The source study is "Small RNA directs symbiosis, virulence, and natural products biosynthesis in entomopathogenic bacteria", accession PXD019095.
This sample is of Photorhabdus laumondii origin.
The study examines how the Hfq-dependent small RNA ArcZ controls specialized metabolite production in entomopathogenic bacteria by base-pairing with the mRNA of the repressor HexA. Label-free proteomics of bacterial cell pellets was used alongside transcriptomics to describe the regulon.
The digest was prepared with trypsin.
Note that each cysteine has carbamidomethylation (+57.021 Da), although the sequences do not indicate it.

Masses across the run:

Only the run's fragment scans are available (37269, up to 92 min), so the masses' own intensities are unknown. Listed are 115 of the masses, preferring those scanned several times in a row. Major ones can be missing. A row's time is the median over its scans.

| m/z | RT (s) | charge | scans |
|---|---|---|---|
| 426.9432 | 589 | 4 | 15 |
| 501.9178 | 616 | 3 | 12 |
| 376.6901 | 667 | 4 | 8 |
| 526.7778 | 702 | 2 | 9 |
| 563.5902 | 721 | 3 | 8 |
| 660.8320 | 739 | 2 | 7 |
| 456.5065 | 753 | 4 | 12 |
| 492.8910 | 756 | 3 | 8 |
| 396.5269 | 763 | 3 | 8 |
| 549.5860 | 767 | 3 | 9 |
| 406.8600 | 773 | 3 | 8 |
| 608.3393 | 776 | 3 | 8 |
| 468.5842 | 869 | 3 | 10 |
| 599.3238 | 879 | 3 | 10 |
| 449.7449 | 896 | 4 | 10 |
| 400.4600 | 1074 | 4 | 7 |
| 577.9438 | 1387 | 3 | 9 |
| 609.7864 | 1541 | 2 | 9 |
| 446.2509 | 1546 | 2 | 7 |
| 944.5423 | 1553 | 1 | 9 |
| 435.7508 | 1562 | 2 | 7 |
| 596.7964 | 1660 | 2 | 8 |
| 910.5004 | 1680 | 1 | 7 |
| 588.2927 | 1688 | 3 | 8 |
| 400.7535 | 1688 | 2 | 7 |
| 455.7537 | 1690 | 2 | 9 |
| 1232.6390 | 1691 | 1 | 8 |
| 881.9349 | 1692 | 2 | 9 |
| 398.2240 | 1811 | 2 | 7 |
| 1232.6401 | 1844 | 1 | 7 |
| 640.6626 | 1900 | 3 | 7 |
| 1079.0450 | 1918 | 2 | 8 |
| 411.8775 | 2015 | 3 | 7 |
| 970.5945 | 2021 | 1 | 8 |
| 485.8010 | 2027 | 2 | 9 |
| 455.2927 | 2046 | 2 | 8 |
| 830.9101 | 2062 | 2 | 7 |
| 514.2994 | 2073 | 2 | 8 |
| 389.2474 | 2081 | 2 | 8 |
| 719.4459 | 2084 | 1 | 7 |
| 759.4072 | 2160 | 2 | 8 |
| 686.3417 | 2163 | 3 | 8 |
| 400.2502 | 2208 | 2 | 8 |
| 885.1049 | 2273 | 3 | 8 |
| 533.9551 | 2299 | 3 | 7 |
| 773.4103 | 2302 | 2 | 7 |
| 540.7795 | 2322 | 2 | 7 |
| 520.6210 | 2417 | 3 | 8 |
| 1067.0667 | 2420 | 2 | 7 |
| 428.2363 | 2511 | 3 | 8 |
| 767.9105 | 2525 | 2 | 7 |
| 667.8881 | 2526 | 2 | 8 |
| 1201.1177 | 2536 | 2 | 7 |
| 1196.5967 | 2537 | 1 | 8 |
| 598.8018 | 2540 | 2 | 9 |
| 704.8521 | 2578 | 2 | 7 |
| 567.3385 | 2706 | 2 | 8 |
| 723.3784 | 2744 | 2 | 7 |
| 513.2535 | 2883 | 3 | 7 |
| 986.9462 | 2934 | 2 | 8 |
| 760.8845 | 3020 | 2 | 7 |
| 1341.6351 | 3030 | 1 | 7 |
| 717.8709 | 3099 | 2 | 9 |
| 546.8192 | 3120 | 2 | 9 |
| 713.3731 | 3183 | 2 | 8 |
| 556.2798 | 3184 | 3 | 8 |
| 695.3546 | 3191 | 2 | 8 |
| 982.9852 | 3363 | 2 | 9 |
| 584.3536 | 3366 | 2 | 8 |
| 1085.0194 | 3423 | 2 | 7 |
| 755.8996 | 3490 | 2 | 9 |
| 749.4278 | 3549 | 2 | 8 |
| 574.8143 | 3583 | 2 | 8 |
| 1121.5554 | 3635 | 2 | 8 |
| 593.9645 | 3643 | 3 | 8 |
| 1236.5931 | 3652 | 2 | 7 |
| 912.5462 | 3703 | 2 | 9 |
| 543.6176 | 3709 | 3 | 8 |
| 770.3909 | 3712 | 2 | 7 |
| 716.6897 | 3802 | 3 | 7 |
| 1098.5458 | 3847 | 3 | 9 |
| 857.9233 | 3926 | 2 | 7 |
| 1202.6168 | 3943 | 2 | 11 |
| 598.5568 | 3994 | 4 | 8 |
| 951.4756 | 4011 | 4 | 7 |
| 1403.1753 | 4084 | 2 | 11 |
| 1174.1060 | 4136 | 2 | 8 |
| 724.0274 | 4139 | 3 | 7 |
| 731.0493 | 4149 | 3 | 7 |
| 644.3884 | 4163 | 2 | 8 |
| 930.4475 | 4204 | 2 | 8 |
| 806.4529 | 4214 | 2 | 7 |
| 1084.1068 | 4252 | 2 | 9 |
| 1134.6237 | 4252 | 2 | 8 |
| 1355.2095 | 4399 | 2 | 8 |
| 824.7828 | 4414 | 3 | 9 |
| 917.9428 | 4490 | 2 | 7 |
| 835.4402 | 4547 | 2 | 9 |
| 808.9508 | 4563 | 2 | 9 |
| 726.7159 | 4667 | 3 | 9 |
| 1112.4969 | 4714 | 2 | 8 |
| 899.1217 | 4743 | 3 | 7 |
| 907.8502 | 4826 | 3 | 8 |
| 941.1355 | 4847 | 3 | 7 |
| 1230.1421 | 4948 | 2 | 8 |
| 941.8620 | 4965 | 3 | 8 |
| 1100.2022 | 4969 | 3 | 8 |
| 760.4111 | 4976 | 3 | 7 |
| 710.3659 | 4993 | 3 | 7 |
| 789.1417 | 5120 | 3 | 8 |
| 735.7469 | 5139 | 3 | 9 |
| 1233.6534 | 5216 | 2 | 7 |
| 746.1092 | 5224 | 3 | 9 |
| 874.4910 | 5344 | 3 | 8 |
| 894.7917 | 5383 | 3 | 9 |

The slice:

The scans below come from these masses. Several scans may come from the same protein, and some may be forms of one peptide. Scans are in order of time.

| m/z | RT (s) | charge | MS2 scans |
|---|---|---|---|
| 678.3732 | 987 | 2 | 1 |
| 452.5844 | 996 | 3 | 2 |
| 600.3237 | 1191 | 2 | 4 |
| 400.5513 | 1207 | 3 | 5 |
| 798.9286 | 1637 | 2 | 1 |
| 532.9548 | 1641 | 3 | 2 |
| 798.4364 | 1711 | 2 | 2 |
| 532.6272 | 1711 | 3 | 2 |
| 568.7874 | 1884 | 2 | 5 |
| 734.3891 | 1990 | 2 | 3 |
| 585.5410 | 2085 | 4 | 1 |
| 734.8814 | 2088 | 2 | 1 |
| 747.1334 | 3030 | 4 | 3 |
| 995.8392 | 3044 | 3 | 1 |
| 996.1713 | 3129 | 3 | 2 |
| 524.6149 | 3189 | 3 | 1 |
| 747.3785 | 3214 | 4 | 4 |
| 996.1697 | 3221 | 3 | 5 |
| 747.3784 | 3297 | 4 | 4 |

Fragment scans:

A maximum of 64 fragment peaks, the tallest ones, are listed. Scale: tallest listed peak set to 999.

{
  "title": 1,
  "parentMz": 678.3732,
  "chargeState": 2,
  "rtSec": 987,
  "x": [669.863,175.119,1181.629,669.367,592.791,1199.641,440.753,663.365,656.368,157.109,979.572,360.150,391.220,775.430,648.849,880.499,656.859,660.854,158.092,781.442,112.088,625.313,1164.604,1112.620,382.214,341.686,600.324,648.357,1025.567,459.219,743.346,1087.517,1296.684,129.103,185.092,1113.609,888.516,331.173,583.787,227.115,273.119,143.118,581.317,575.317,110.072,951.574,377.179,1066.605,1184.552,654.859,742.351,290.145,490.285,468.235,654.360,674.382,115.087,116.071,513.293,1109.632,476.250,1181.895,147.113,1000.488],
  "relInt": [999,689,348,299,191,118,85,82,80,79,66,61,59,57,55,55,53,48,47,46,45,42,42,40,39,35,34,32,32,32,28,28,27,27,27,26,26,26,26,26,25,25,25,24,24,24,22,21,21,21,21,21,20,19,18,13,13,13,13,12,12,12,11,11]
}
Top hit: RSSHITVVVSDR, 0.99
Source protein: Large ribosomal subunit protein uL22 (rplV, Q7MYF6)
Interpreted peaks:
110.072 imm(H)
112.088 imm(R-NH3)
157.109 y1-H2O
158.092 y1-NH3
175.119 y1
227.115 b2-NH3
273.119 y2-NH3
290.145 y2
331.173 b3
341.686 b6++
360.150 y3-NH3
377.179 y3
382.214 b7-H2O++
391.220 b7++
440.753 b8++
459.219 y4-NH3
468.235 b4
476.250 y4
490.285 b9++
513.293 y9++
575.317 y5
581.317 b5
600.324 y11++
656.368 y6-H2O
669.367 parent-H2O++
669.863 parent-NH3++
674.382 y6
775.430 y7
781.442 b7
880.499 b8
888.516 y8
951.574 a9
979.572 b9
1025.567 y9
1066.605 b10
1112.620 y10
1113.609 y10 M+1
1164.604 b11-NH3
1181.629 b11
1199.641 y11

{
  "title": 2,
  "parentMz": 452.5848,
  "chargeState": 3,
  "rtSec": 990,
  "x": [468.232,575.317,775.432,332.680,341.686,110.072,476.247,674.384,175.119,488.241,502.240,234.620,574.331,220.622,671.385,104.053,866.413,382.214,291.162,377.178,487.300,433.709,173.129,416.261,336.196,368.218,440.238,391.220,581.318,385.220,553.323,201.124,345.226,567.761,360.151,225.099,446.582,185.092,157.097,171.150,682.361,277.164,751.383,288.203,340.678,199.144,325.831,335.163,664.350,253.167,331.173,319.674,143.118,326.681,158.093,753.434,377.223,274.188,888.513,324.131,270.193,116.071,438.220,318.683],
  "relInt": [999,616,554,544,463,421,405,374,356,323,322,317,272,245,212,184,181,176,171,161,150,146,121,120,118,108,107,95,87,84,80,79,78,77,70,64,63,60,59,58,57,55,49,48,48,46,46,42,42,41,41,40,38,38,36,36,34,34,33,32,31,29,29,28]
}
The same neutral mass as scan 1, at another charge and at about the same time. The peaks in common include that scan's b7++, y1, y3, y4, y5, y6, y7 and y8.
Top hit: RSSHITVVVSDR, 0.99
Source protein: Large ribosomal subunit protein uL22 (rplV, Q7MYF6)
Interpreted peaks:
110.072 imm(H)
158.093 y1-NH3
171.150 internal VV-CO
173.129 internal TV-CO
175.119 y1
199.144 internal VV
201.124 internal TV
225.099 internal SH
234.620 b4++
291.162 b5++
331.173 b3
332.680 b6-H2O++
341.686 b6++
360.151 y3-NH3
377.178 y3
382.214 b7-H2O++
391.220 b7++
440.238 a4
446.582 parent-H2O+++
468.232 b4
476.247 y4
553.323 a5
575.317 y5
581.318 b5
664.350 b6-H2O
674.384 y6
682.361 b6
775.432 y7
888.513 y8

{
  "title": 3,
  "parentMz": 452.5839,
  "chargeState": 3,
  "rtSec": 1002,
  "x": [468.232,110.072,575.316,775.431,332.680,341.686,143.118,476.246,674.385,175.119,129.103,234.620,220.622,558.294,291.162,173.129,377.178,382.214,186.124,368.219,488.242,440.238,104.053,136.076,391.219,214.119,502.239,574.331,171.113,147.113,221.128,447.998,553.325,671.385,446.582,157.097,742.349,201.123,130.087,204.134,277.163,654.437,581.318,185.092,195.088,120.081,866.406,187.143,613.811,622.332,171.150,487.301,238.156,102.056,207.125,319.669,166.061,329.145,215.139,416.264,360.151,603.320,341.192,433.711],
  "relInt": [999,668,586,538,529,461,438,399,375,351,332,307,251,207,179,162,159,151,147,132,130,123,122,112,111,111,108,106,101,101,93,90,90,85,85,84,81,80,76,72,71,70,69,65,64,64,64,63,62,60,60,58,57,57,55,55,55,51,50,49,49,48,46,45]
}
The same neutral mass as scan 1, in a different charge state and at about the same time. The peaks in common include that scan's b6++, b7++, y1, y3, y4, y5, y6 and y7.
Top hit: RSSHITVVVSDR, 0.99
Source protein: Large ribosomal subunit protein uL22 (rplV, Q7MYF6)
Interpreted peaks:
110.072 imm(H)
173.129 internal TV-CO
175.119 y1
187.143 internal IT-CO
201.123 internal TV
215.139 internal IT
234.620 b4++
291.162 b5++
332.680 b6-H2O++
341.686 b6++
360.151 y3-NH3
377.178 y3
382.214 b7-H2O++
391.219 b7++
440.238 a4
446.582 parent-H2O+++
468.232 b4
476.246 y4
553.325 a5
558.294 y5-NH3
575.316 y5
581.318 b5
674.385 y6
775.431 y7

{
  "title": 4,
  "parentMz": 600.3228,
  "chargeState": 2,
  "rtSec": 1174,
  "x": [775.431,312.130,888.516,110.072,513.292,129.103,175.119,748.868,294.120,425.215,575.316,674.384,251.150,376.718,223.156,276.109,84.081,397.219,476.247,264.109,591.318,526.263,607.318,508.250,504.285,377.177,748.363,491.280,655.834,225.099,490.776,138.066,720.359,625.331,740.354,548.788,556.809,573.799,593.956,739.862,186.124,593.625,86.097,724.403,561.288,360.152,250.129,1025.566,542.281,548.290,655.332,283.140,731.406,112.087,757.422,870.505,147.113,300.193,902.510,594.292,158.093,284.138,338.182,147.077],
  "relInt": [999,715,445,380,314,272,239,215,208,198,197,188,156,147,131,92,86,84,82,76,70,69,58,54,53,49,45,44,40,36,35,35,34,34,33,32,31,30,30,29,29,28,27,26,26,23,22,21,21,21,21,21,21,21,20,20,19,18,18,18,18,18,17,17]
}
Relative to scan 3, this peptide measures about 156.10 Da lighter. Shared peaks include scan 3's y1, y3, y4, y5, y6 and y7. Moved by the same mass: scan 3's b4 to 312.130 (b3 here), b5 to 425.215 (b4 here).
Top hit: SSHITVVVSDR, 0.99
Source protein: Large ribosomal subunit protein uL22 (rplV, Q7MYF6)
Interpreted peaks:
86.097 imm(L/I)
110.072 imm(H)
112.087 imm(R-NH3)
147.077 a2
158.093 y1-NH3
175.119 y1
223.156 internal HI-CO
225.099 internal SH
251.150 internal HI
284.138 a3
294.120 b3-H2O
300.193 internal TVV
312.130 b3
338.182 internal SHI
360.152 y3-NH3
377.177 y3
397.219 a4
425.215 b4
476.247 y4
504.285 y9-H2O++
508.250 b5-H2O
513.292 y9++
526.263 b5
548.290 y10-NH3++
556.809 y10++
575.316 y5
591.318 parent-H2O++
607.318 b6-H2O
625.331 b6
674.384 y6
724.403 b7
757.422 y7-H2O
775.431 y7
870.505 y8-H2O
888.516 y8

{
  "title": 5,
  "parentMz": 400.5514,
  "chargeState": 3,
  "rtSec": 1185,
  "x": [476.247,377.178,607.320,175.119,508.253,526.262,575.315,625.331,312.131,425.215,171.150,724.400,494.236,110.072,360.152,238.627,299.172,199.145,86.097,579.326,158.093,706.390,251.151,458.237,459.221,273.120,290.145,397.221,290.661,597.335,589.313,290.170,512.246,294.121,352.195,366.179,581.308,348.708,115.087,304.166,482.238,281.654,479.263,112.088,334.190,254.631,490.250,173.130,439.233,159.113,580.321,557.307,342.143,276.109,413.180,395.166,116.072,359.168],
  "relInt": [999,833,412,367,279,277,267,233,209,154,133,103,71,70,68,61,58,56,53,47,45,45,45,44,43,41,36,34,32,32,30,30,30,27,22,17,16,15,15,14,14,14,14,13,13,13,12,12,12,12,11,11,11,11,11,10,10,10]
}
The same neutral mass as scan 4, at another charge and at about the same time. Shared peaks include scan 4's b4, b5, b6, b7, y1, y3, y4 and y5.
Top hit: SSHITVVVSDR, 0.99
Source protein: Large ribosomal subunit protein uL22 (rplV, Q7MYF6)
Interpreted peaks:
86.097 imm(L/I)
110.072 imm(H)
112.088 imm(R-NH3)
158.093 y1-NH3
171.150 internal VV-CO
175.119 y1
199.145 internal VV
238.627 y4++
251.151 internal HI
254.631 b5-H2O++
273.120 y2-NH3
290.145 y2
294.121 b3-H2O
304.166 b6-H2O++
312.131 b3
334.190 internal HIT-H2O
352.195 internal HIT
359.168 y3-H2O
360.152 y3-NH3
377.178 y3
397.221 a4
425.215 b4
439.233 internal SHIT
458.237 y4-H2O
459.221 y4-NH3
476.247 y4
508.253 b5-H2O
526.262 b5
557.307 y5-H2O
575.315 y5
597.335 a6
607.320 b6-H2O
625.331 b6
706.390 b7-H2O
724.400 b7

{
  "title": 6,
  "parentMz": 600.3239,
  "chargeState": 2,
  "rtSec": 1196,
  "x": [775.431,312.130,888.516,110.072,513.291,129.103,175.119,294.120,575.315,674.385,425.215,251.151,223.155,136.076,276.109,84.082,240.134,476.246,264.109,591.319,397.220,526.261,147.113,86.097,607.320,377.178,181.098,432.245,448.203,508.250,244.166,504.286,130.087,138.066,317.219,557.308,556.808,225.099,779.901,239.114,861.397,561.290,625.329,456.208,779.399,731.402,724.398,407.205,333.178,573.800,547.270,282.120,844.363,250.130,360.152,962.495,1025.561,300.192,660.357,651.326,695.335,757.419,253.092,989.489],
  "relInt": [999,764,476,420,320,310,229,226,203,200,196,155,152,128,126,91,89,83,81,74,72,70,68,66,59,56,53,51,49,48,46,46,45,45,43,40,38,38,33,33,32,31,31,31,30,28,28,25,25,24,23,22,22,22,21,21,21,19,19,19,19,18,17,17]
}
The same neutral mass as scan 5, in a different charge state and at about the same time. Shared peaks include that scan's b4, b5, b6, b7, y1, y3, y4 and y5.
Top hit: SSHITVVVSDR, 0.99
Source protein: Large ribosomal subunit protein uL22 (rplV, Q7MYF6)
Interpreted peaks:
86.097 imm(L/I)
110.072 imm(H)
175.119 y1
223.155 internal HI-CO
225.099 internal SH
251.151 internal HI
294.120 b3-H2O
300.192 internal TVV
312.130 b3
360.152 y3-NH3
377.178 y3
397.220 a4
407.205 b4-H2O
425.215 b4
476.246 y4
504.286 y9-H2O++
508.250 b5-H2O
513.291 y9++
526.261 b5
556.808 y10++
557.308 y5-H2O
575.315 y5
591.319 parent-H2O++
607.320 b6-H2O
625.329 b6
674.385 y6
724.398 b7
757.419 y7-H2O
775.431 y7
888.516 y8

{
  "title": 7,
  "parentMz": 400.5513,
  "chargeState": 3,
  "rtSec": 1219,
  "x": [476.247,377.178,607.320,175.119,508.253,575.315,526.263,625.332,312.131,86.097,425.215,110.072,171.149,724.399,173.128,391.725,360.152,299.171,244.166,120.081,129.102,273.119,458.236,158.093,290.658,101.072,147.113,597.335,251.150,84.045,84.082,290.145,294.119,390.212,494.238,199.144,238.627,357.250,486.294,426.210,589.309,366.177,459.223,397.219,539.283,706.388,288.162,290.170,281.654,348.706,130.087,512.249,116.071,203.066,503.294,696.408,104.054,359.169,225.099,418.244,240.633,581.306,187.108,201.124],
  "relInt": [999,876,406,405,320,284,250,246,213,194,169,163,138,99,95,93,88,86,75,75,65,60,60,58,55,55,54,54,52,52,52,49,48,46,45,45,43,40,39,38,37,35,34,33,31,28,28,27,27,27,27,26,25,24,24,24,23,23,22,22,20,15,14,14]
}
Same precursor as scan 5. Shared peaks include that scan's b6, b7, y1, y2, y3, y4, y4++ and y5.
Top hit: SSHITVVVSDR, 0.99
Source protein: Large ribosomal subunit protein uL22 (rplV, Q7MYF6)
Interpreted peaks:
86.097 imm(L/I)
110.072 imm(H)
158.093 y1-NH3
171.149 internal VV-CO
173.128 internal TV-CO
175.119 y1
187.108 internal VS
199.144 internal VV
201.124 internal TV
203.066 internal SD
225.099 internal SH
238.627 y4++
251.150 internal HI
273.119 y2-NH3
288.162 y5++
290.145 y2
294.119 b3-H2O
312.131 b3
359.169 y3-H2O
360.152 y3-NH3
377.178 y3
397.219 a4
425.215 b4
458.236 y4-H2O
459.223 y4-NH3
476.247 y4
508.253 b5-H2O
526.263 b5
575.315 y5
597.335 a6
607.320 b6-H2O
625.332 b6
696.408 a7
706.388 b7-H2O
724.399 b7

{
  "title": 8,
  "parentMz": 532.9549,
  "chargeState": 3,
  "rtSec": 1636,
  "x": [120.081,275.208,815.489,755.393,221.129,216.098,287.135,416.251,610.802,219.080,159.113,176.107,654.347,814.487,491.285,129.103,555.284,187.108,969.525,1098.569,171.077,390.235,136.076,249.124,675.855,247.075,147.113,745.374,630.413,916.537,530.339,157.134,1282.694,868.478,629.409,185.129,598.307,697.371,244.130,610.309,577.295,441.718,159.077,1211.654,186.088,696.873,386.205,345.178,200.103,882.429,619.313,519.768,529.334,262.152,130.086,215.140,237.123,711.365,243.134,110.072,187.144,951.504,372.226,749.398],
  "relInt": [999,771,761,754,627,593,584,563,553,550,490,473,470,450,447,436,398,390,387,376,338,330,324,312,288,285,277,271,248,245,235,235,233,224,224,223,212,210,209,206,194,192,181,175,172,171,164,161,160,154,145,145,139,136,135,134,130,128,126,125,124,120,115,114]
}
Top hit: VSQALETLTYTN[Deamidated]KK, 0.99
Source protein: Large ribosomal subunit protein uL22 (rplV, Q7MYF6)
Interpreted peaks:
129.103 y1-H2O
130.086 y1-NH3
136.076 imm(Y)
147.113 y1
159.113 a2
187.108 b2
275.208 y2
287.135 internal SQA
345.178 internal TN[Deamidated]K
372.226 y3-H2O
386.205 b4
390.235 y3
491.285 y4
654.347 y5
696.873 y12-H2O++
697.371 y12-NH3++
711.365 b7-H2O
749.398 y13++
755.393 y6
868.478 y7
969.525 y8
1098.569 y9
1211.654 y10
1282.694 y11

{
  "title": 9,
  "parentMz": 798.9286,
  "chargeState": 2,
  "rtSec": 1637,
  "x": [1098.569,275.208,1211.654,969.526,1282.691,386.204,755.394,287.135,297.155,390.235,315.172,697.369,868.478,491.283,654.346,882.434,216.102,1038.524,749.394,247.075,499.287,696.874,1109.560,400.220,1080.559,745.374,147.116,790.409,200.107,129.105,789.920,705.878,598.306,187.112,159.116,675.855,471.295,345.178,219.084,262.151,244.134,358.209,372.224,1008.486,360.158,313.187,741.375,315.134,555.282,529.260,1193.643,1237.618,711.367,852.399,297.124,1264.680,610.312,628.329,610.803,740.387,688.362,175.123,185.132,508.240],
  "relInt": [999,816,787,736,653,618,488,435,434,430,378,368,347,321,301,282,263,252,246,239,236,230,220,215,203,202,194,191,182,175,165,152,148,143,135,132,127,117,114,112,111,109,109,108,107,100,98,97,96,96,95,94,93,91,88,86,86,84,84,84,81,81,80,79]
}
Same neutral mass as scan 8, in a different charge state and at about the same time. Recurring here: that scan's y5, y6, y7, y8, y9, y10, y11 and y13++.
Top hit: VSQALETLTYTN[Deamidated]KK, 0.99
Source protein: Large ribosomal subunit protein uL22 (rplV, Q7MYF6)
Interpreted peaks:
129.105 y1-H2O
185.132 internal AL
200.107 internal QA
216.102 internal SQ
244.134 internal N[Deamidated]K
275.208 y2
287.135 internal SQA
297.155 b3-H2O
313.187 internal QAL
345.178 internal TN[Deamidated]K
358.209 a4
372.224 y3-H2O
386.204 b4
390.235 y3
400.220 internal SQAL
471.295 a5
491.283 y4
499.287 b5
508.240 internal YTN[Deamidated]K
628.329 b6
654.346 y5
696.874 y12-H2O++
697.369 y12-NH3++
705.878 y12++
711.367 b7-H2O
740.387 y13-H2O++
749.394 y13++
755.394 y6
789.920 parent-H2O++
790.409 parent-NH3++
868.478 y7
969.526 y8
1080.559 y9-H2O
1098.569 y9
1193.643 y10-H2O
1211.654 y10
1264.680 y11-H2O
1282.691 y11

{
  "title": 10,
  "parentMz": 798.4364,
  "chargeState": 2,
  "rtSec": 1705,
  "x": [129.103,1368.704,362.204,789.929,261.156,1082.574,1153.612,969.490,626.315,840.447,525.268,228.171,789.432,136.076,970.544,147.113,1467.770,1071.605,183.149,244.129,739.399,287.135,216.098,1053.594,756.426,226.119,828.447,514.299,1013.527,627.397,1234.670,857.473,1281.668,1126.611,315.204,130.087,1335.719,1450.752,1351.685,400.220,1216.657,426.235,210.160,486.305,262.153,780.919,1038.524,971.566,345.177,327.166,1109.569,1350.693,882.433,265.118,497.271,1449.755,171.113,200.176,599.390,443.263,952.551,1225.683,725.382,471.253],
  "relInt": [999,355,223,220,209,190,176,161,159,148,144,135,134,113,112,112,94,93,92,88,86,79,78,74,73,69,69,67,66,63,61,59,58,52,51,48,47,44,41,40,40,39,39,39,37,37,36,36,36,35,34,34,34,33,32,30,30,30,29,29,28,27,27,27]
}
Top hit: KVSQALETLTYTNK, 0.99
Source protein: Large ribosomal subunit protein uL22 (rplV, Q7MYF6)
Interpreted peaks:
129.103 y1-H2O
130.087 y1-NH3
136.076 imm(Y)
147.113 y1
200.176 a2
210.160 b2-H2O
216.098 internal SQ
228.171 b2
244.129 y2-NH3
261.156 y2
265.118 internal TY
287.135 internal SQA
315.204 b3
345.177 y3-NH3
362.204 y3
400.220 internal SQAL
426.235 b4-NH3
443.263 b4
486.305 a5
497.271 b5-NH3
514.299 b5
525.268 y4
626.315 y5
725.382 b13++
739.399 y6
756.426 b7
789.432 parent-H2O++
789.929 parent-NH3++
840.447 y7
857.473 b8
952.551 b9-H2O
969.490 y8
1053.594 b10-H2O
1071.605 b10
1082.574 y9
1153.612 y10
1216.657 b11-H2O
1234.670 b11
1281.668 y11
1335.719 b12
1350.693 y12-H2O
1351.685 y12-NH3
1368.704 y12
1449.755 b13
1450.752 y13-NH3
1467.770 y13

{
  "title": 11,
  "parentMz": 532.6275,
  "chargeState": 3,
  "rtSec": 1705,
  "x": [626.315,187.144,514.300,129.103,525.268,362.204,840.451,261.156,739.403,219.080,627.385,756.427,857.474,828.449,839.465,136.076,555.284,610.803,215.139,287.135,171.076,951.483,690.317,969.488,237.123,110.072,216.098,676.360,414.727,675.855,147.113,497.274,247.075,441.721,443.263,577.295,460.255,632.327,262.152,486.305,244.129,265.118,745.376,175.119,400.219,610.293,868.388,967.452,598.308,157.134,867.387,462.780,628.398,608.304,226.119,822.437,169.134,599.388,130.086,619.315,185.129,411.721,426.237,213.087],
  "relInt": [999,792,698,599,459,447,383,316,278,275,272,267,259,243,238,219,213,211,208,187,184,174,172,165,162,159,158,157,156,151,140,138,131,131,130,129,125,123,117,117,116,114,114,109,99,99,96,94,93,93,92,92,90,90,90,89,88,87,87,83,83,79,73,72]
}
The same neutral mass as scan 10, in a different charge state and at about the same time. Shared peaks include that scan's y1, y2, y3, y4, y5, y6, y7 and y8.
Top hit: KVSQALETLTYTNK, 0.99
Source protein: Large ribosomal subunit protein uL22 (rplV, Q7MYF6)
Interpreted peaks:
129.103 y1-H2O
130.086 y1-NH3
136.076 imm(Y)
147.113 y1
157.134 internal AL-CO
185.129 internal AL
187.144 internal TL-CO
215.139 internal TL
216.098 internal SQ
237.123 internal TY-CO
244.129 y2-NH3
261.156 y2
265.118 internal TY
287.135 internal SQA
362.204 y3
400.219 internal SQAL
411.721 y7-H2O++
426.237 b4-NH3
443.263 b4
486.305 a5
497.274 b5-NH3
514.300 b5
525.268 y4
599.388 a6
608.304 y5-H2O
626.315 y5
627.385 b6
628.398 b6 M+1
632.327 y11-H2O++
675.855 y12-H2O++
676.360 y12-H2O++ M+1
739.403 y6
756.427 b7
822.437 y7-H2O
839.465 b8-H2O
840.451 y7
857.474 b8
951.483 y8-H2O
969.488 y8

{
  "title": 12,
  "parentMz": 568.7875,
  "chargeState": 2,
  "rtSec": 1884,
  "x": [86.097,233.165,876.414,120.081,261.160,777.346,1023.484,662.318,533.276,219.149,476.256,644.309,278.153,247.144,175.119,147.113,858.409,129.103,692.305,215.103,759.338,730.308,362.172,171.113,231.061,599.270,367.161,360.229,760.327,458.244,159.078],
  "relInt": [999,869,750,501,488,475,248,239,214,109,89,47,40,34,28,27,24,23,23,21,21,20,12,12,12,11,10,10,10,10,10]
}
Top hit: IFVDEGPTMK, 0.99
Source protein: Large ribosomal subunit protein uL22 (rplV, Q7MYF6)
Interpreted peaks:
86.097 imm(L/I)
120.081 imm(F)
129.103 y1-H2O
147.113 y1
215.103 internal VD
219.149 internal FV-CO
233.165 a2
247.144 internal FV
261.160 b2
278.153 y2
360.229 b3
362.172 y3-NH3
458.244 y4-H2O
476.256 y4
533.276 y5
644.309 y6-H2O
662.318 y6
759.338 y7-H2O
777.346 y7
858.409 y8-H2O
876.414 y8
1023.484 y9

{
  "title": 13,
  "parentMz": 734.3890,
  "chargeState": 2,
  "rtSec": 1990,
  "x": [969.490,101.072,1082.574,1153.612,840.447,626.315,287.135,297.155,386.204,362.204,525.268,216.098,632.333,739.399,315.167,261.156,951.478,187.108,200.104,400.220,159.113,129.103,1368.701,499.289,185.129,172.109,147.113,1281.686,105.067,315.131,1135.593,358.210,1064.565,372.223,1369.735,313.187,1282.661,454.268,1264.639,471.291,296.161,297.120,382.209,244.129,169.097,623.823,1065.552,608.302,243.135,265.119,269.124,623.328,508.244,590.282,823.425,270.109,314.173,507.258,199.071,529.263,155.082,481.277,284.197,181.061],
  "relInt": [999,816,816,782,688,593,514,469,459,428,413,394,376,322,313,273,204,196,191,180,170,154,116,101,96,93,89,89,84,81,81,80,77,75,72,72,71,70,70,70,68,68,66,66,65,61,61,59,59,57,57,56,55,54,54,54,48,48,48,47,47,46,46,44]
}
Compared with scan 10, this peptide measures about 128.09 Da lighter. Shared peaks include that scan's y4, y5, y6, y7, y8, y9, y10 and y12. Moved by the same mass: that scan's b3 to 187.108 (b2 here), b4 to 315.167 (b3 here), b5 to 386.204 (b4 here).
Top hit: VSQALETLTYTNK, 0.99
Source protein: Large ribosomal subunit protein uL22 (rplV, Q7MYF6)
Interpreted peaks:
101.072 imm(Q)
129.103 y1-H2O
147.113 y1
159.113 a2
169.097 b2-H2O
172.109 internal QA-CO
185.129 internal AL
187.108 b2
200.104 internal QA
216.098 internal SQ
243.135 internal LE
244.129 y2-NH3
261.156 y2
265.119 internal TY
269.124 internal SQA-H2O
287.135 internal SQA
296.161 internal ALE-H2O
297.155 b3-H2O
313.187 internal QAL
314.173 internal ALE
315.167 b3
358.210 a4
362.204 y3
386.204 b4
400.220 internal SQAL
471.291 a5
481.277 b5-H2O
499.289 b5
507.258 y4-H2O
508.244 y4-NH3
525.268 y4
608.302 y5-H2O
626.315 y5
632.333 y11-H2O++
739.399 y6
823.425 y7-NH3
840.447 y7
951.478 y8-H2O
969.490 y8
1064.565 y9-H2O
1065.552 y9-NH3
1082.574 y9
1135.593 y10-H2O
1153.612 y10
1264.639 y11-NH3
1368.701 y12

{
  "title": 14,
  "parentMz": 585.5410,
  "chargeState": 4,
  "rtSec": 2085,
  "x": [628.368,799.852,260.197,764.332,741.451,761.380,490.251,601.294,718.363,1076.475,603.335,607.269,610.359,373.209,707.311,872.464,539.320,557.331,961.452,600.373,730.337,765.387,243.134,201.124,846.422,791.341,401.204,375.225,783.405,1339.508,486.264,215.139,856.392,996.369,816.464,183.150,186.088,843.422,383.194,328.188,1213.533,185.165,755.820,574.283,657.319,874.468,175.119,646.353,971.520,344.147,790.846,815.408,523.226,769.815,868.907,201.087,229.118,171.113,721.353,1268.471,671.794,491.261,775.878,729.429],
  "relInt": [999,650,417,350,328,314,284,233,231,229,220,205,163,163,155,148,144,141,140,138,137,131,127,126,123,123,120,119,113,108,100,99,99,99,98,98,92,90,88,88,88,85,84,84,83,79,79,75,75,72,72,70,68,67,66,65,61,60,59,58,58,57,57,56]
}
Top hit: KVLESAIANAEHN[Deamidated]DGADIDDLK, 0.99
Source protein: Large ribosomal subunit protein uL22 (rplV, Q7MYF6)
Interpreted peaks:
186.088 internal AN
201.087 internal AE
201.124 internal DI-CO
215.139 internal LE-CO
229.118 internal DI
243.134 internal LE
260.197 y2
344.147 internal DID
375.225 y3
401.204 internal LESA
490.251 y4
491.261 y4 M+1
539.320 b5-H2O
557.331 b5
600.373 a6
603.335 y5
607.269 y11++
610.359 b6-H2O
628.368 b6
671.794 y12++
707.311 y13++
718.363 y6
741.451 b7
755.820 y14-NH3++
764.332 y14++
775.878 b15++
790.846 y15-H2O++
791.341 y15-NH3++
799.852 y15++
846.422 y8
856.392 y16++
868.907 b17++
961.452 y9
1076.475 y10
1213.533 y11

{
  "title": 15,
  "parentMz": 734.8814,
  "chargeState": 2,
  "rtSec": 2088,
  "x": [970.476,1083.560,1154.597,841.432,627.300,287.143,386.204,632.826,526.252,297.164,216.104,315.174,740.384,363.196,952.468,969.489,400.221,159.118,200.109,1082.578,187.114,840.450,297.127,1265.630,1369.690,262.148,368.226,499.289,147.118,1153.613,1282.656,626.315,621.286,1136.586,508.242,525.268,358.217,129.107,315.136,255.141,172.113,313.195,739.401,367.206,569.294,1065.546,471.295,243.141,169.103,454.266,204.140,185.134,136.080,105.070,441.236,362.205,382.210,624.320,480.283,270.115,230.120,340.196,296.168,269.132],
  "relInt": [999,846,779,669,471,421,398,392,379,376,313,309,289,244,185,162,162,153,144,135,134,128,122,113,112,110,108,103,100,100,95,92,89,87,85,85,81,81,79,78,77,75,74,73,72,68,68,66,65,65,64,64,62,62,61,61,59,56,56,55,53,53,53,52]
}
Relative to scan 13, the neutral mass is about 0.98 Da heavier. The peaks in common include scan 13's b4 and b5. Moved by the same mass: scan 13's y4 to 526.252, y5 to 627.300, y6 to 740.384, y7 to 841.432, y8 to 970.476.
Top hit: VSQALETLTYTN[Deamidated]K, 0.98
Source protein: Large ribosomal subunit protein uL22 (rplV, Q7MYF6)
Interpreted peaks:
386.204 b4
400.221 internal SQAL
471.295 a5
499.289 b5
508.242 y4-H2O
526.252 y4
569.294 y10-NH3++
627.300 y5
632.826 y11-H2O++
740.384 y6
841.432 y7
952.468 y8-H2O
970.476 y8
1065.546 y9-H2O
1083.560 y9
1136.586 y10-H2O
1154.597 y10
1265.630 y11-NH3
1282.656 y11
1369.690 y12

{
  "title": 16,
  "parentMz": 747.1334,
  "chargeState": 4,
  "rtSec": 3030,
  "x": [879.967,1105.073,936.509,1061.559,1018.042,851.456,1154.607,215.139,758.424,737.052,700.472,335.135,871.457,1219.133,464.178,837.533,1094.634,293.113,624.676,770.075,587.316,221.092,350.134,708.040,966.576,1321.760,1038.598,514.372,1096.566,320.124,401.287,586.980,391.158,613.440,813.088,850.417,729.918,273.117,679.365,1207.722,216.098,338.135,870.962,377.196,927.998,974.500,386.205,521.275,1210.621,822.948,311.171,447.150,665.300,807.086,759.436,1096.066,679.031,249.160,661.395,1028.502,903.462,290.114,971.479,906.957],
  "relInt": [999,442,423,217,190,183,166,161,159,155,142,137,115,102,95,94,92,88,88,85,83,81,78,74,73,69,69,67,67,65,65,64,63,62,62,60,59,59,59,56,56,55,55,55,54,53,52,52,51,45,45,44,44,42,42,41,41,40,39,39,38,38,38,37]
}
Top hit: LTNGYEVSSYIGGEGHNLQEHSVILIR, 0.99
Source protein: Small ribosomal subunit protein uS12 (rpsL, Q7N9B4)
Interpreted peaks:
215.139 b2
216.098 internal TN
221.092 internal GY
273.117 internal TNG
293.113 internal YE
311.171 b3-H2O
320.124 internal SSY-H2O
335.135 internal NGY
338.135 internal SSY
350.134 internal GYE
386.205 b4
401.287 y3
464.178 internal NGYE
514.372 y4
586.980 y16+++
587.316 y16+++ M+1
613.440 y5
624.676 y17+++
679.031 y18+++
679.365 y18+++ M+1
700.472 y6
708.040 y19+++
729.918 y12++
737.052 y20+++
758.424 y13++
770.075 y21+++
813.088 y22+++
822.948 y14++
837.533 y7
851.456 y15++
870.962 y16-H2O++
871.457 y16-NH3++
879.967 y16++
927.998 y17-NH3++
936.509 y17++
966.576 y8
1018.042 y18++
1061.559 y19++
1094.634 y9
1096.066 y20-H2O++
1096.566 y20-NH3++
1105.073 y20++
1154.607 y21++
1207.722 y10
1210.621 y22-NH3++
1219.133 y22++
1321.760 y11

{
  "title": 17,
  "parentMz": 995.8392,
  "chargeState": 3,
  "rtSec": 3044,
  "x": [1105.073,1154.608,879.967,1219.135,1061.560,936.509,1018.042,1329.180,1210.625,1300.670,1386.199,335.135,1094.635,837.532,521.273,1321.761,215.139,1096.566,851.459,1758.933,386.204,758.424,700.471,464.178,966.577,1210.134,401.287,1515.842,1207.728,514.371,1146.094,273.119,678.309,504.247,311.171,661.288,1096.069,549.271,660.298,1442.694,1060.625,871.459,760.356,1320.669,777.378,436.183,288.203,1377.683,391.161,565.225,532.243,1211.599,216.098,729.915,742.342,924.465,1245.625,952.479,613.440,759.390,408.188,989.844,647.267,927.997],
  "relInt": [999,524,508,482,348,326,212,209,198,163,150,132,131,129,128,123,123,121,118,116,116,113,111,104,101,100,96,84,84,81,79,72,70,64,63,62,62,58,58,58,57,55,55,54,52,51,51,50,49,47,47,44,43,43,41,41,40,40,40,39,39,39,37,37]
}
The same neutral mass as scan 16, at another charge and at about the same time. Recurring here: that scan's y15++, y16++, y17++, y18++, y19++, y20++, y21++ and y22++.
Top hit: LTNGYEVSSYIGGEGHNLQEHSVILIR, 0.99
Source protein: Small ribosomal subunit protein uS12 (rpsL, Q7N9B4)
Interpreted peaks:
215.139 b2
216.098 internal TN
273.119 internal TNG
288.203 y2
311.171 b3-H2O
335.135 internal NGY
386.204 b4
401.287 y3
436.183 internal TNGY
464.178 internal NGYE
514.371 y4
521.273 a5
532.243 b5-NH3
549.271 b5
613.440 y5
660.298 b6-H2O
661.288 b6-NH3
678.309 b6
700.471 y6
729.915 y12++
758.424 y13++
760.356 b7-NH3
777.378 b7
837.532 y7
851.459 y15++
871.459 y16-NH3++
879.967 y16++
924.465 y25+++
927.997 y17-NH3++
936.509 y17++
966.577 y8
989.844 parent-H2O+++
1018.042 y18++
1061.560 y19++
1094.635 y9
1096.069 y20-H2O++
1096.566 y20-NH3++
1105.073 y20++
1146.094 y21-NH3++
1154.608 y21++
1207.728 y10
1210.134 y22-H2O++
1210.625 y22-NH3++
1219.135 y22++
1300.670 y23++
1320.669 y24-NH3++
1321.761 y11
1329.180 y24++
1377.683 y25-NH3++
1386.199 y25++
1515.842 y13
1758.933 y16

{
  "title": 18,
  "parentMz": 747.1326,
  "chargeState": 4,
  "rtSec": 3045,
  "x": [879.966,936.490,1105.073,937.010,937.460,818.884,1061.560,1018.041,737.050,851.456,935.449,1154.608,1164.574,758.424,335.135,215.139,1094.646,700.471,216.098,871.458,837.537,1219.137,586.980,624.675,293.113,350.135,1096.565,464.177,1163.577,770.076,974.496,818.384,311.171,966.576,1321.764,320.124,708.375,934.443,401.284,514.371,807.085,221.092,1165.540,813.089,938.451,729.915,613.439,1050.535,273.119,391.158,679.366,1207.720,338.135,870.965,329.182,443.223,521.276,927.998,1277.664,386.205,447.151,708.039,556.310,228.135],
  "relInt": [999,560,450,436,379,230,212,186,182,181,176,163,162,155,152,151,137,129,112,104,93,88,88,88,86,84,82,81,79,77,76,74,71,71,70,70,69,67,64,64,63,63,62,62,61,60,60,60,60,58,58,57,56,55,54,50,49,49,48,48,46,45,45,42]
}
Same precursor as scan 16 and at about the same time. Recurring here: that scan's y19++, y19+++, y20++, y20+++, y21++, y21+++, y22++ and y22+++.
Top hit: LTNGYEVSSYIGGEGHNLQEHSVILIR, 0.99
Source protein: Small ribosomal subunit protein uS12 (rpsL, Q7N9B4)
Interpreted peaks:
215.139 b2
216.098 internal TN
221.092 internal GY
228.135 internal NL
273.119 internal TNG
293.113 internal YE
311.171 b3-H2O
320.124 internal SSY-H2O
329.182 b3
335.135 internal NGY
338.135 internal SSY
350.135 internal GYE
386.205 b4
401.284 y3
464.177 internal NGYE
514.371 y4
586.980 y16+++
613.439 y5
624.675 y17+++
700.471 y6
708.039 y19+++
708.375 y19+++ M+1
729.915 y12++
737.050 y20+++
758.424 y13++
770.076 y21+++
813.089 y22+++
837.537 y7
851.456 y15++
870.965 y16-H2O++
871.458 y16-NH3++
879.966 y16++
927.998 y17-NH3++
966.576 y8
1018.041 y18++
1061.560 y19++
1094.646 y9
1096.565 y20-NH3++
1105.073 y20++
1154.608 y21++
1207.720 y10
1219.137 y22++
1321.764 y11

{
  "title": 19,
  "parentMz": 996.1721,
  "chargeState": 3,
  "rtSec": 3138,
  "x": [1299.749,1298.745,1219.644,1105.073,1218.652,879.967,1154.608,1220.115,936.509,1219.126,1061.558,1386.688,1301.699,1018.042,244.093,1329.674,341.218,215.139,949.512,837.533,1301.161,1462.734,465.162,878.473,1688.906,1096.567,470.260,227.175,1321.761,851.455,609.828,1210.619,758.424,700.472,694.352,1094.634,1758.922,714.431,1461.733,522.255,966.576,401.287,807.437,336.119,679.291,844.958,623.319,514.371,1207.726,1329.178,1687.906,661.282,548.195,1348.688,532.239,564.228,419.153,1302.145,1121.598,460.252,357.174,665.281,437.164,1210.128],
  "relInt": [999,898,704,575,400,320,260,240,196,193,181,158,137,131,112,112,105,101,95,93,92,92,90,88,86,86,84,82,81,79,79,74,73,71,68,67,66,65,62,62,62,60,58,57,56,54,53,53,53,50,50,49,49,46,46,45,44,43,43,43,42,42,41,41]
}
Against scan 16, this peptide measures about 0.99 Da heavier. The peaks in common include that scan's y15++, y16++, y17++, y18++, y19++, y20++, y21++ and y22++.
Top hit: LTN[Deamidated]GYEVSSYIGGEGHNLQEHSVILIR, 0.95
Source protein: Small ribosomal subunit protein uS12 (rpsL, Q7N9B4)
Interpreted peaks:
215.139 b2
244.093 internal GGE
336.119 internal N[Deamidated]GY
357.174 internal IGGE
401.287 y3
437.164 internal TN[Deamidated]GY
465.162 internal N[Deamidated]GYE
514.371 y4
532.239 b5-H2O
661.282 b6-H2O
679.291 b6
700.472 y6
758.424 y13++
837.533 y7
851.455 y15++
879.967 y16++
936.509 y17++
966.576 y8
1018.042 y18++
1061.558 y19++
1094.634 y9
1096.567 y20-NH3++
1105.073 y20++
1154.608 y21++
1207.726 y10
1210.128 y22-H2O++
1210.619 y22-NH3++
1219.126 y22++
1321.761 y11
1329.178 y24++
1329.674 y24++ M+1
1386.688 y25++
1758.922 y16

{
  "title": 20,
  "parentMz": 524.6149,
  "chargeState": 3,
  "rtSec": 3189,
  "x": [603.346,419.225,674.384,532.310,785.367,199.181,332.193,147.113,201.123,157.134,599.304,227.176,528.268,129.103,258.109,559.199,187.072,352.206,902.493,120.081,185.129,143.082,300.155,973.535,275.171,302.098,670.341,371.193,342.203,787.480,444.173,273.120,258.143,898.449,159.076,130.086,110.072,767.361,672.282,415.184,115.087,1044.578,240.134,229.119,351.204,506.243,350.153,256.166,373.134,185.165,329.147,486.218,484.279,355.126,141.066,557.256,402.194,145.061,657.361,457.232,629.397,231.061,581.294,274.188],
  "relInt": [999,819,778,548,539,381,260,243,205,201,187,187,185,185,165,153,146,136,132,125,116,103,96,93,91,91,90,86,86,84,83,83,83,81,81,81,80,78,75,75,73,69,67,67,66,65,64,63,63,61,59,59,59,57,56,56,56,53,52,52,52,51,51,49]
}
Top hit: unassigned

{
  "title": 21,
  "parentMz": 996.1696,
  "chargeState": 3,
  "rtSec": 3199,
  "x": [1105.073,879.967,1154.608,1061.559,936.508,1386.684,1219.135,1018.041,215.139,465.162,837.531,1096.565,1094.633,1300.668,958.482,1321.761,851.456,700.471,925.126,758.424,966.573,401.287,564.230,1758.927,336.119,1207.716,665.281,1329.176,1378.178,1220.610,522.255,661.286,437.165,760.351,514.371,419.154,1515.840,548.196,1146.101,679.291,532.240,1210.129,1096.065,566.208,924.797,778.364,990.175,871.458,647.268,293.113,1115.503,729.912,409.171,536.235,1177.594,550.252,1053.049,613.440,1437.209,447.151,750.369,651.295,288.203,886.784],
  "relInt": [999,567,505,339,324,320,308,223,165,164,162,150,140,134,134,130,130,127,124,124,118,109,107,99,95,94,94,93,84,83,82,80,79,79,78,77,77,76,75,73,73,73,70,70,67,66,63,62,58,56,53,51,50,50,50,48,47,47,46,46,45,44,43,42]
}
Same precursor as scan 19. Shared peaks include that scan's y17++, y18++, y19++, y20++, y21++, y22++, y24++ and y25++.
Top hit: LTN[Deamidated]GYEVSSYIGGEGHNLQEHSVILIR, 0.99
Source protein: Small ribosomal subunit protein uS12 (rpsL, Q7N9B4)
Interpreted peaks:
215.139 b2
288.203 y2
293.113 internal YE
336.119 internal N[Deamidated]GY
401.287 y3
437.165 internal TN[Deamidated]GY
465.162 internal N[Deamidated]GYE
514.371 y4
522.255 a5
532.240 b5-H2O
550.252 b5
613.440 y5
651.295 a6
661.286 b6-H2O
679.291 b6
700.471 y6
729.912 y12++
750.369 a7
758.424 y13++
760.351 b7-H2O
778.364 b7
837.531 y7
851.456 y15++
871.458 y16-NH3++
879.967 y16++
924.797 y25+++
925.126 y25+++ M+1
936.508 y17++
958.482 y26+++
966.573 y8
990.175 parent-H2O+++
1018.041 y18++
1053.049 y19-NH3++
1061.559 y19++
1094.633 y9
1096.065 y20-H2O++
1096.565 y20-NH3++
1105.073 y20++
1146.101 y21-NH3++
1154.608 y21++
1207.716 y10
1210.129 y22-H2O++
1219.135 y22++
1300.668 y23++
1321.761 y11
1329.176 y24++
1378.178 y25-NH3++
1386.684 y25++
1437.209 y26++
1515.840 y13
1758.927 y16

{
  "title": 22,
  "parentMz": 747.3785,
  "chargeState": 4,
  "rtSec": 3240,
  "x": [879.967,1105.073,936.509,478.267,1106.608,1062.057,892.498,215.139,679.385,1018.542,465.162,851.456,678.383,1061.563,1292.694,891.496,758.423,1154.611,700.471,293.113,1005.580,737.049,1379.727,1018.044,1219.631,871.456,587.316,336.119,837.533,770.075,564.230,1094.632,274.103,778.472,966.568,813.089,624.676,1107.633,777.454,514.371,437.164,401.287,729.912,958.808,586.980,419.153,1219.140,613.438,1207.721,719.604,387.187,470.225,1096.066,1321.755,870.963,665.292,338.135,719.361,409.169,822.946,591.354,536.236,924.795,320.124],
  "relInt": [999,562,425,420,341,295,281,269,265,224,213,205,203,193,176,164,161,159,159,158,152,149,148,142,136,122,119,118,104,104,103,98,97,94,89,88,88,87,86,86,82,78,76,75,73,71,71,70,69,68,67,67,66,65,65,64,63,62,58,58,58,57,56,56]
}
The same neutral mass as scan 21, at another charge. Recurring here: scan 21's y16++, y17++, y18++, y19++, y20++, y21++, y22++ and y25+++.
Top hit: LTN[Deamidated]GYEVSSYIGGEGHNLQEHSVILIR, 0.98
Source protein: Small ribosomal subunit protein uS12 (rpsL, Q7N9B4)
Interpreted peaks:
215.139 b2
274.103 internal TN[Deamidated]G
293.113 internal YE
320.124 internal SSY-H2O
336.119 internal N[Deamidated]GY
338.135 internal SSY
387.187 b4
401.287 y3
437.164 internal TN[Deamidated]GY
465.162 internal N[Deamidated]GYE
514.371 y4
586.980 y16+++
587.316 y16+++ M+1
613.438 y5
624.676 y17+++
700.471 y6
729.912 y12++
737.049 y20+++
758.423 y13++
770.075 y21+++
813.089 y22+++
822.946 y14++
837.533 y7
851.456 y15++
870.963 y16-H2O++
871.456 y16-NH3++
879.967 y16++
924.795 y25+++
936.509 y17++
966.568 y8
1018.044 y18++
1018.542 y18++ M+1
1061.563 y19++
1062.057 y19++ M+1
1094.632 y9
1096.066 y20-H2O++
1105.073 y20++
1154.611 y21++
1207.721 y10
1219.140 y22++
1219.631 y22++ M+1
1321.755 y11

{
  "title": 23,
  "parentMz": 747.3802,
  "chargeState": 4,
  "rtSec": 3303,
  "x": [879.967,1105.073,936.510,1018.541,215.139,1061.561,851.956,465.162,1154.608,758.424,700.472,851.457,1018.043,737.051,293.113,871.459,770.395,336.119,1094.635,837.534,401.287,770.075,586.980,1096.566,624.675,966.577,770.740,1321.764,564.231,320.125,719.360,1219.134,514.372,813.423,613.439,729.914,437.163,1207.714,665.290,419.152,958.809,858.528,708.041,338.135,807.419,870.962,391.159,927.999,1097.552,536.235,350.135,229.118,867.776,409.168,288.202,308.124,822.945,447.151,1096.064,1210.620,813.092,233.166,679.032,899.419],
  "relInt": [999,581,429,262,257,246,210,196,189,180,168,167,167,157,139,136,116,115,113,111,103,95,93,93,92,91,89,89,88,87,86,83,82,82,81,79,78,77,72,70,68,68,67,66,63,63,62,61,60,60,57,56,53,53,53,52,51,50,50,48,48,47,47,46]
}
The same neutral mass as scan 19, at another charge, but 3 min later. Shared peaks include scan 19's y15++, y16++, y17++, y18++, y19++, y20++, y21++ and y22++.
Top hit: LTN[Deamidated]GYEVSSYIGGEGHNLQEHSVILIR, 0.95
Source protein: Small ribosomal subunit protein uS12 (rpsL, Q7N9B4)
Interpreted peaks:
215.139 b2
229.118 internal EV
288.202 y2
293.113 internal YE
320.125 internal SSY-H2O
336.119 internal N[Deamidated]GY
338.135 internal SSY
350.135 internal GYE
401.287 y3
437.163 internal TN[Deamidated]GY
465.162 internal N[Deamidated]GYE
514.372 y4
586.980 y16+++
613.439 y5
624.675 y17+++
679.032 y18+++
700.472 y6
708.041 y19+++
729.914 y12++
737.051 y20+++
758.424 y13++
770.075 y21+++
813.092 y22+++
813.423 y22+++ M+1
822.945 y14++
837.534 y7
851.457 y15++
851.956 y15++ M+1
870.962 y16-H2O++
871.459 y16-NH3++
879.967 y16++
927.999 y17-NH3++
936.510 y17++
966.577 y8
1018.043 y18++
1018.541 y18++ M+1
1061.561 y19++
1094.635 y9
1096.064 y20-H2O++
1096.566 y20-NH3++
1105.073 y20++
1154.608 y21++
1207.714 y10
1210.620 y22-NH3++
1219.134 y22++
1321.764 y11

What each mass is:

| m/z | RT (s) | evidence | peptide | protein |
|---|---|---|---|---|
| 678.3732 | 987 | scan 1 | RSSHITVVVSDR | rplV |
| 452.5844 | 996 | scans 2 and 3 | RSSHITVVVSDR | rplV |
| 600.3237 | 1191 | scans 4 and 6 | SSHITVVVSDR | rplV |
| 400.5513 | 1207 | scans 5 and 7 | SSHITVVVSDR | rplV |
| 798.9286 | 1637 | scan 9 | VSQALETLTYTN[Deamidated]KK | rplV |
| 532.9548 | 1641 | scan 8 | VSQALETLTYTN[Deamidated]KK | rplV |
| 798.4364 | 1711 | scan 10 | KVSQALETLTYTNK | rplV |
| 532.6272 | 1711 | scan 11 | KVSQALETLTYTNK | rplV |
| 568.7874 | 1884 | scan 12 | IFVDEGPTMK | rplV |
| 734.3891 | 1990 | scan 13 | VSQALETLTYTNK | rplV |
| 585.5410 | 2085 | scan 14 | KVLESAIANAEHN[Deamidated]DGADIDDLK | rplV |
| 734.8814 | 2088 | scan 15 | VSQALETLTYTN[Deamidated]K | rplV |
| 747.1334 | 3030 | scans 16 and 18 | LTNGYEVSSYIGGEGHNLQEHSVILIR | rpsL |
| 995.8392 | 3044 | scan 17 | LTNGYEVSSYIGGEGHNLQEHSVILIR | rpsL |
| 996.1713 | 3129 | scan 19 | LTN[Deamidated]GYEVSSYIGGEGHNLQEHSVILIR | rpsL |
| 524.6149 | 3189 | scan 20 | unknown | - |
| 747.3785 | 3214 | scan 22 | LTN[Deamidated]GYEVSSYIGGEGHNLQEHSVILIR | rpsL |
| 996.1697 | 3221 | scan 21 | LTN[Deamidated]GYEVSSYIGGEGHNLQEHSVILIR | rpsL |
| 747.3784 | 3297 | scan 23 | LTN[Deamidated]GYEVSSYIGGEGHNLQEHSVILIR | rpsL |

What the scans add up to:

- Scans 1, 2, 3, 4, 5, 6, 7, 8, 9, 10, 11, 12, 13, 14 and 15: 7 peptides of Large ribosomal subunit protein uL22 (rplV, Q7MYF6). These scans cover residues 28-42, 49-70, 74-83 and 99-110 of its 110 residues.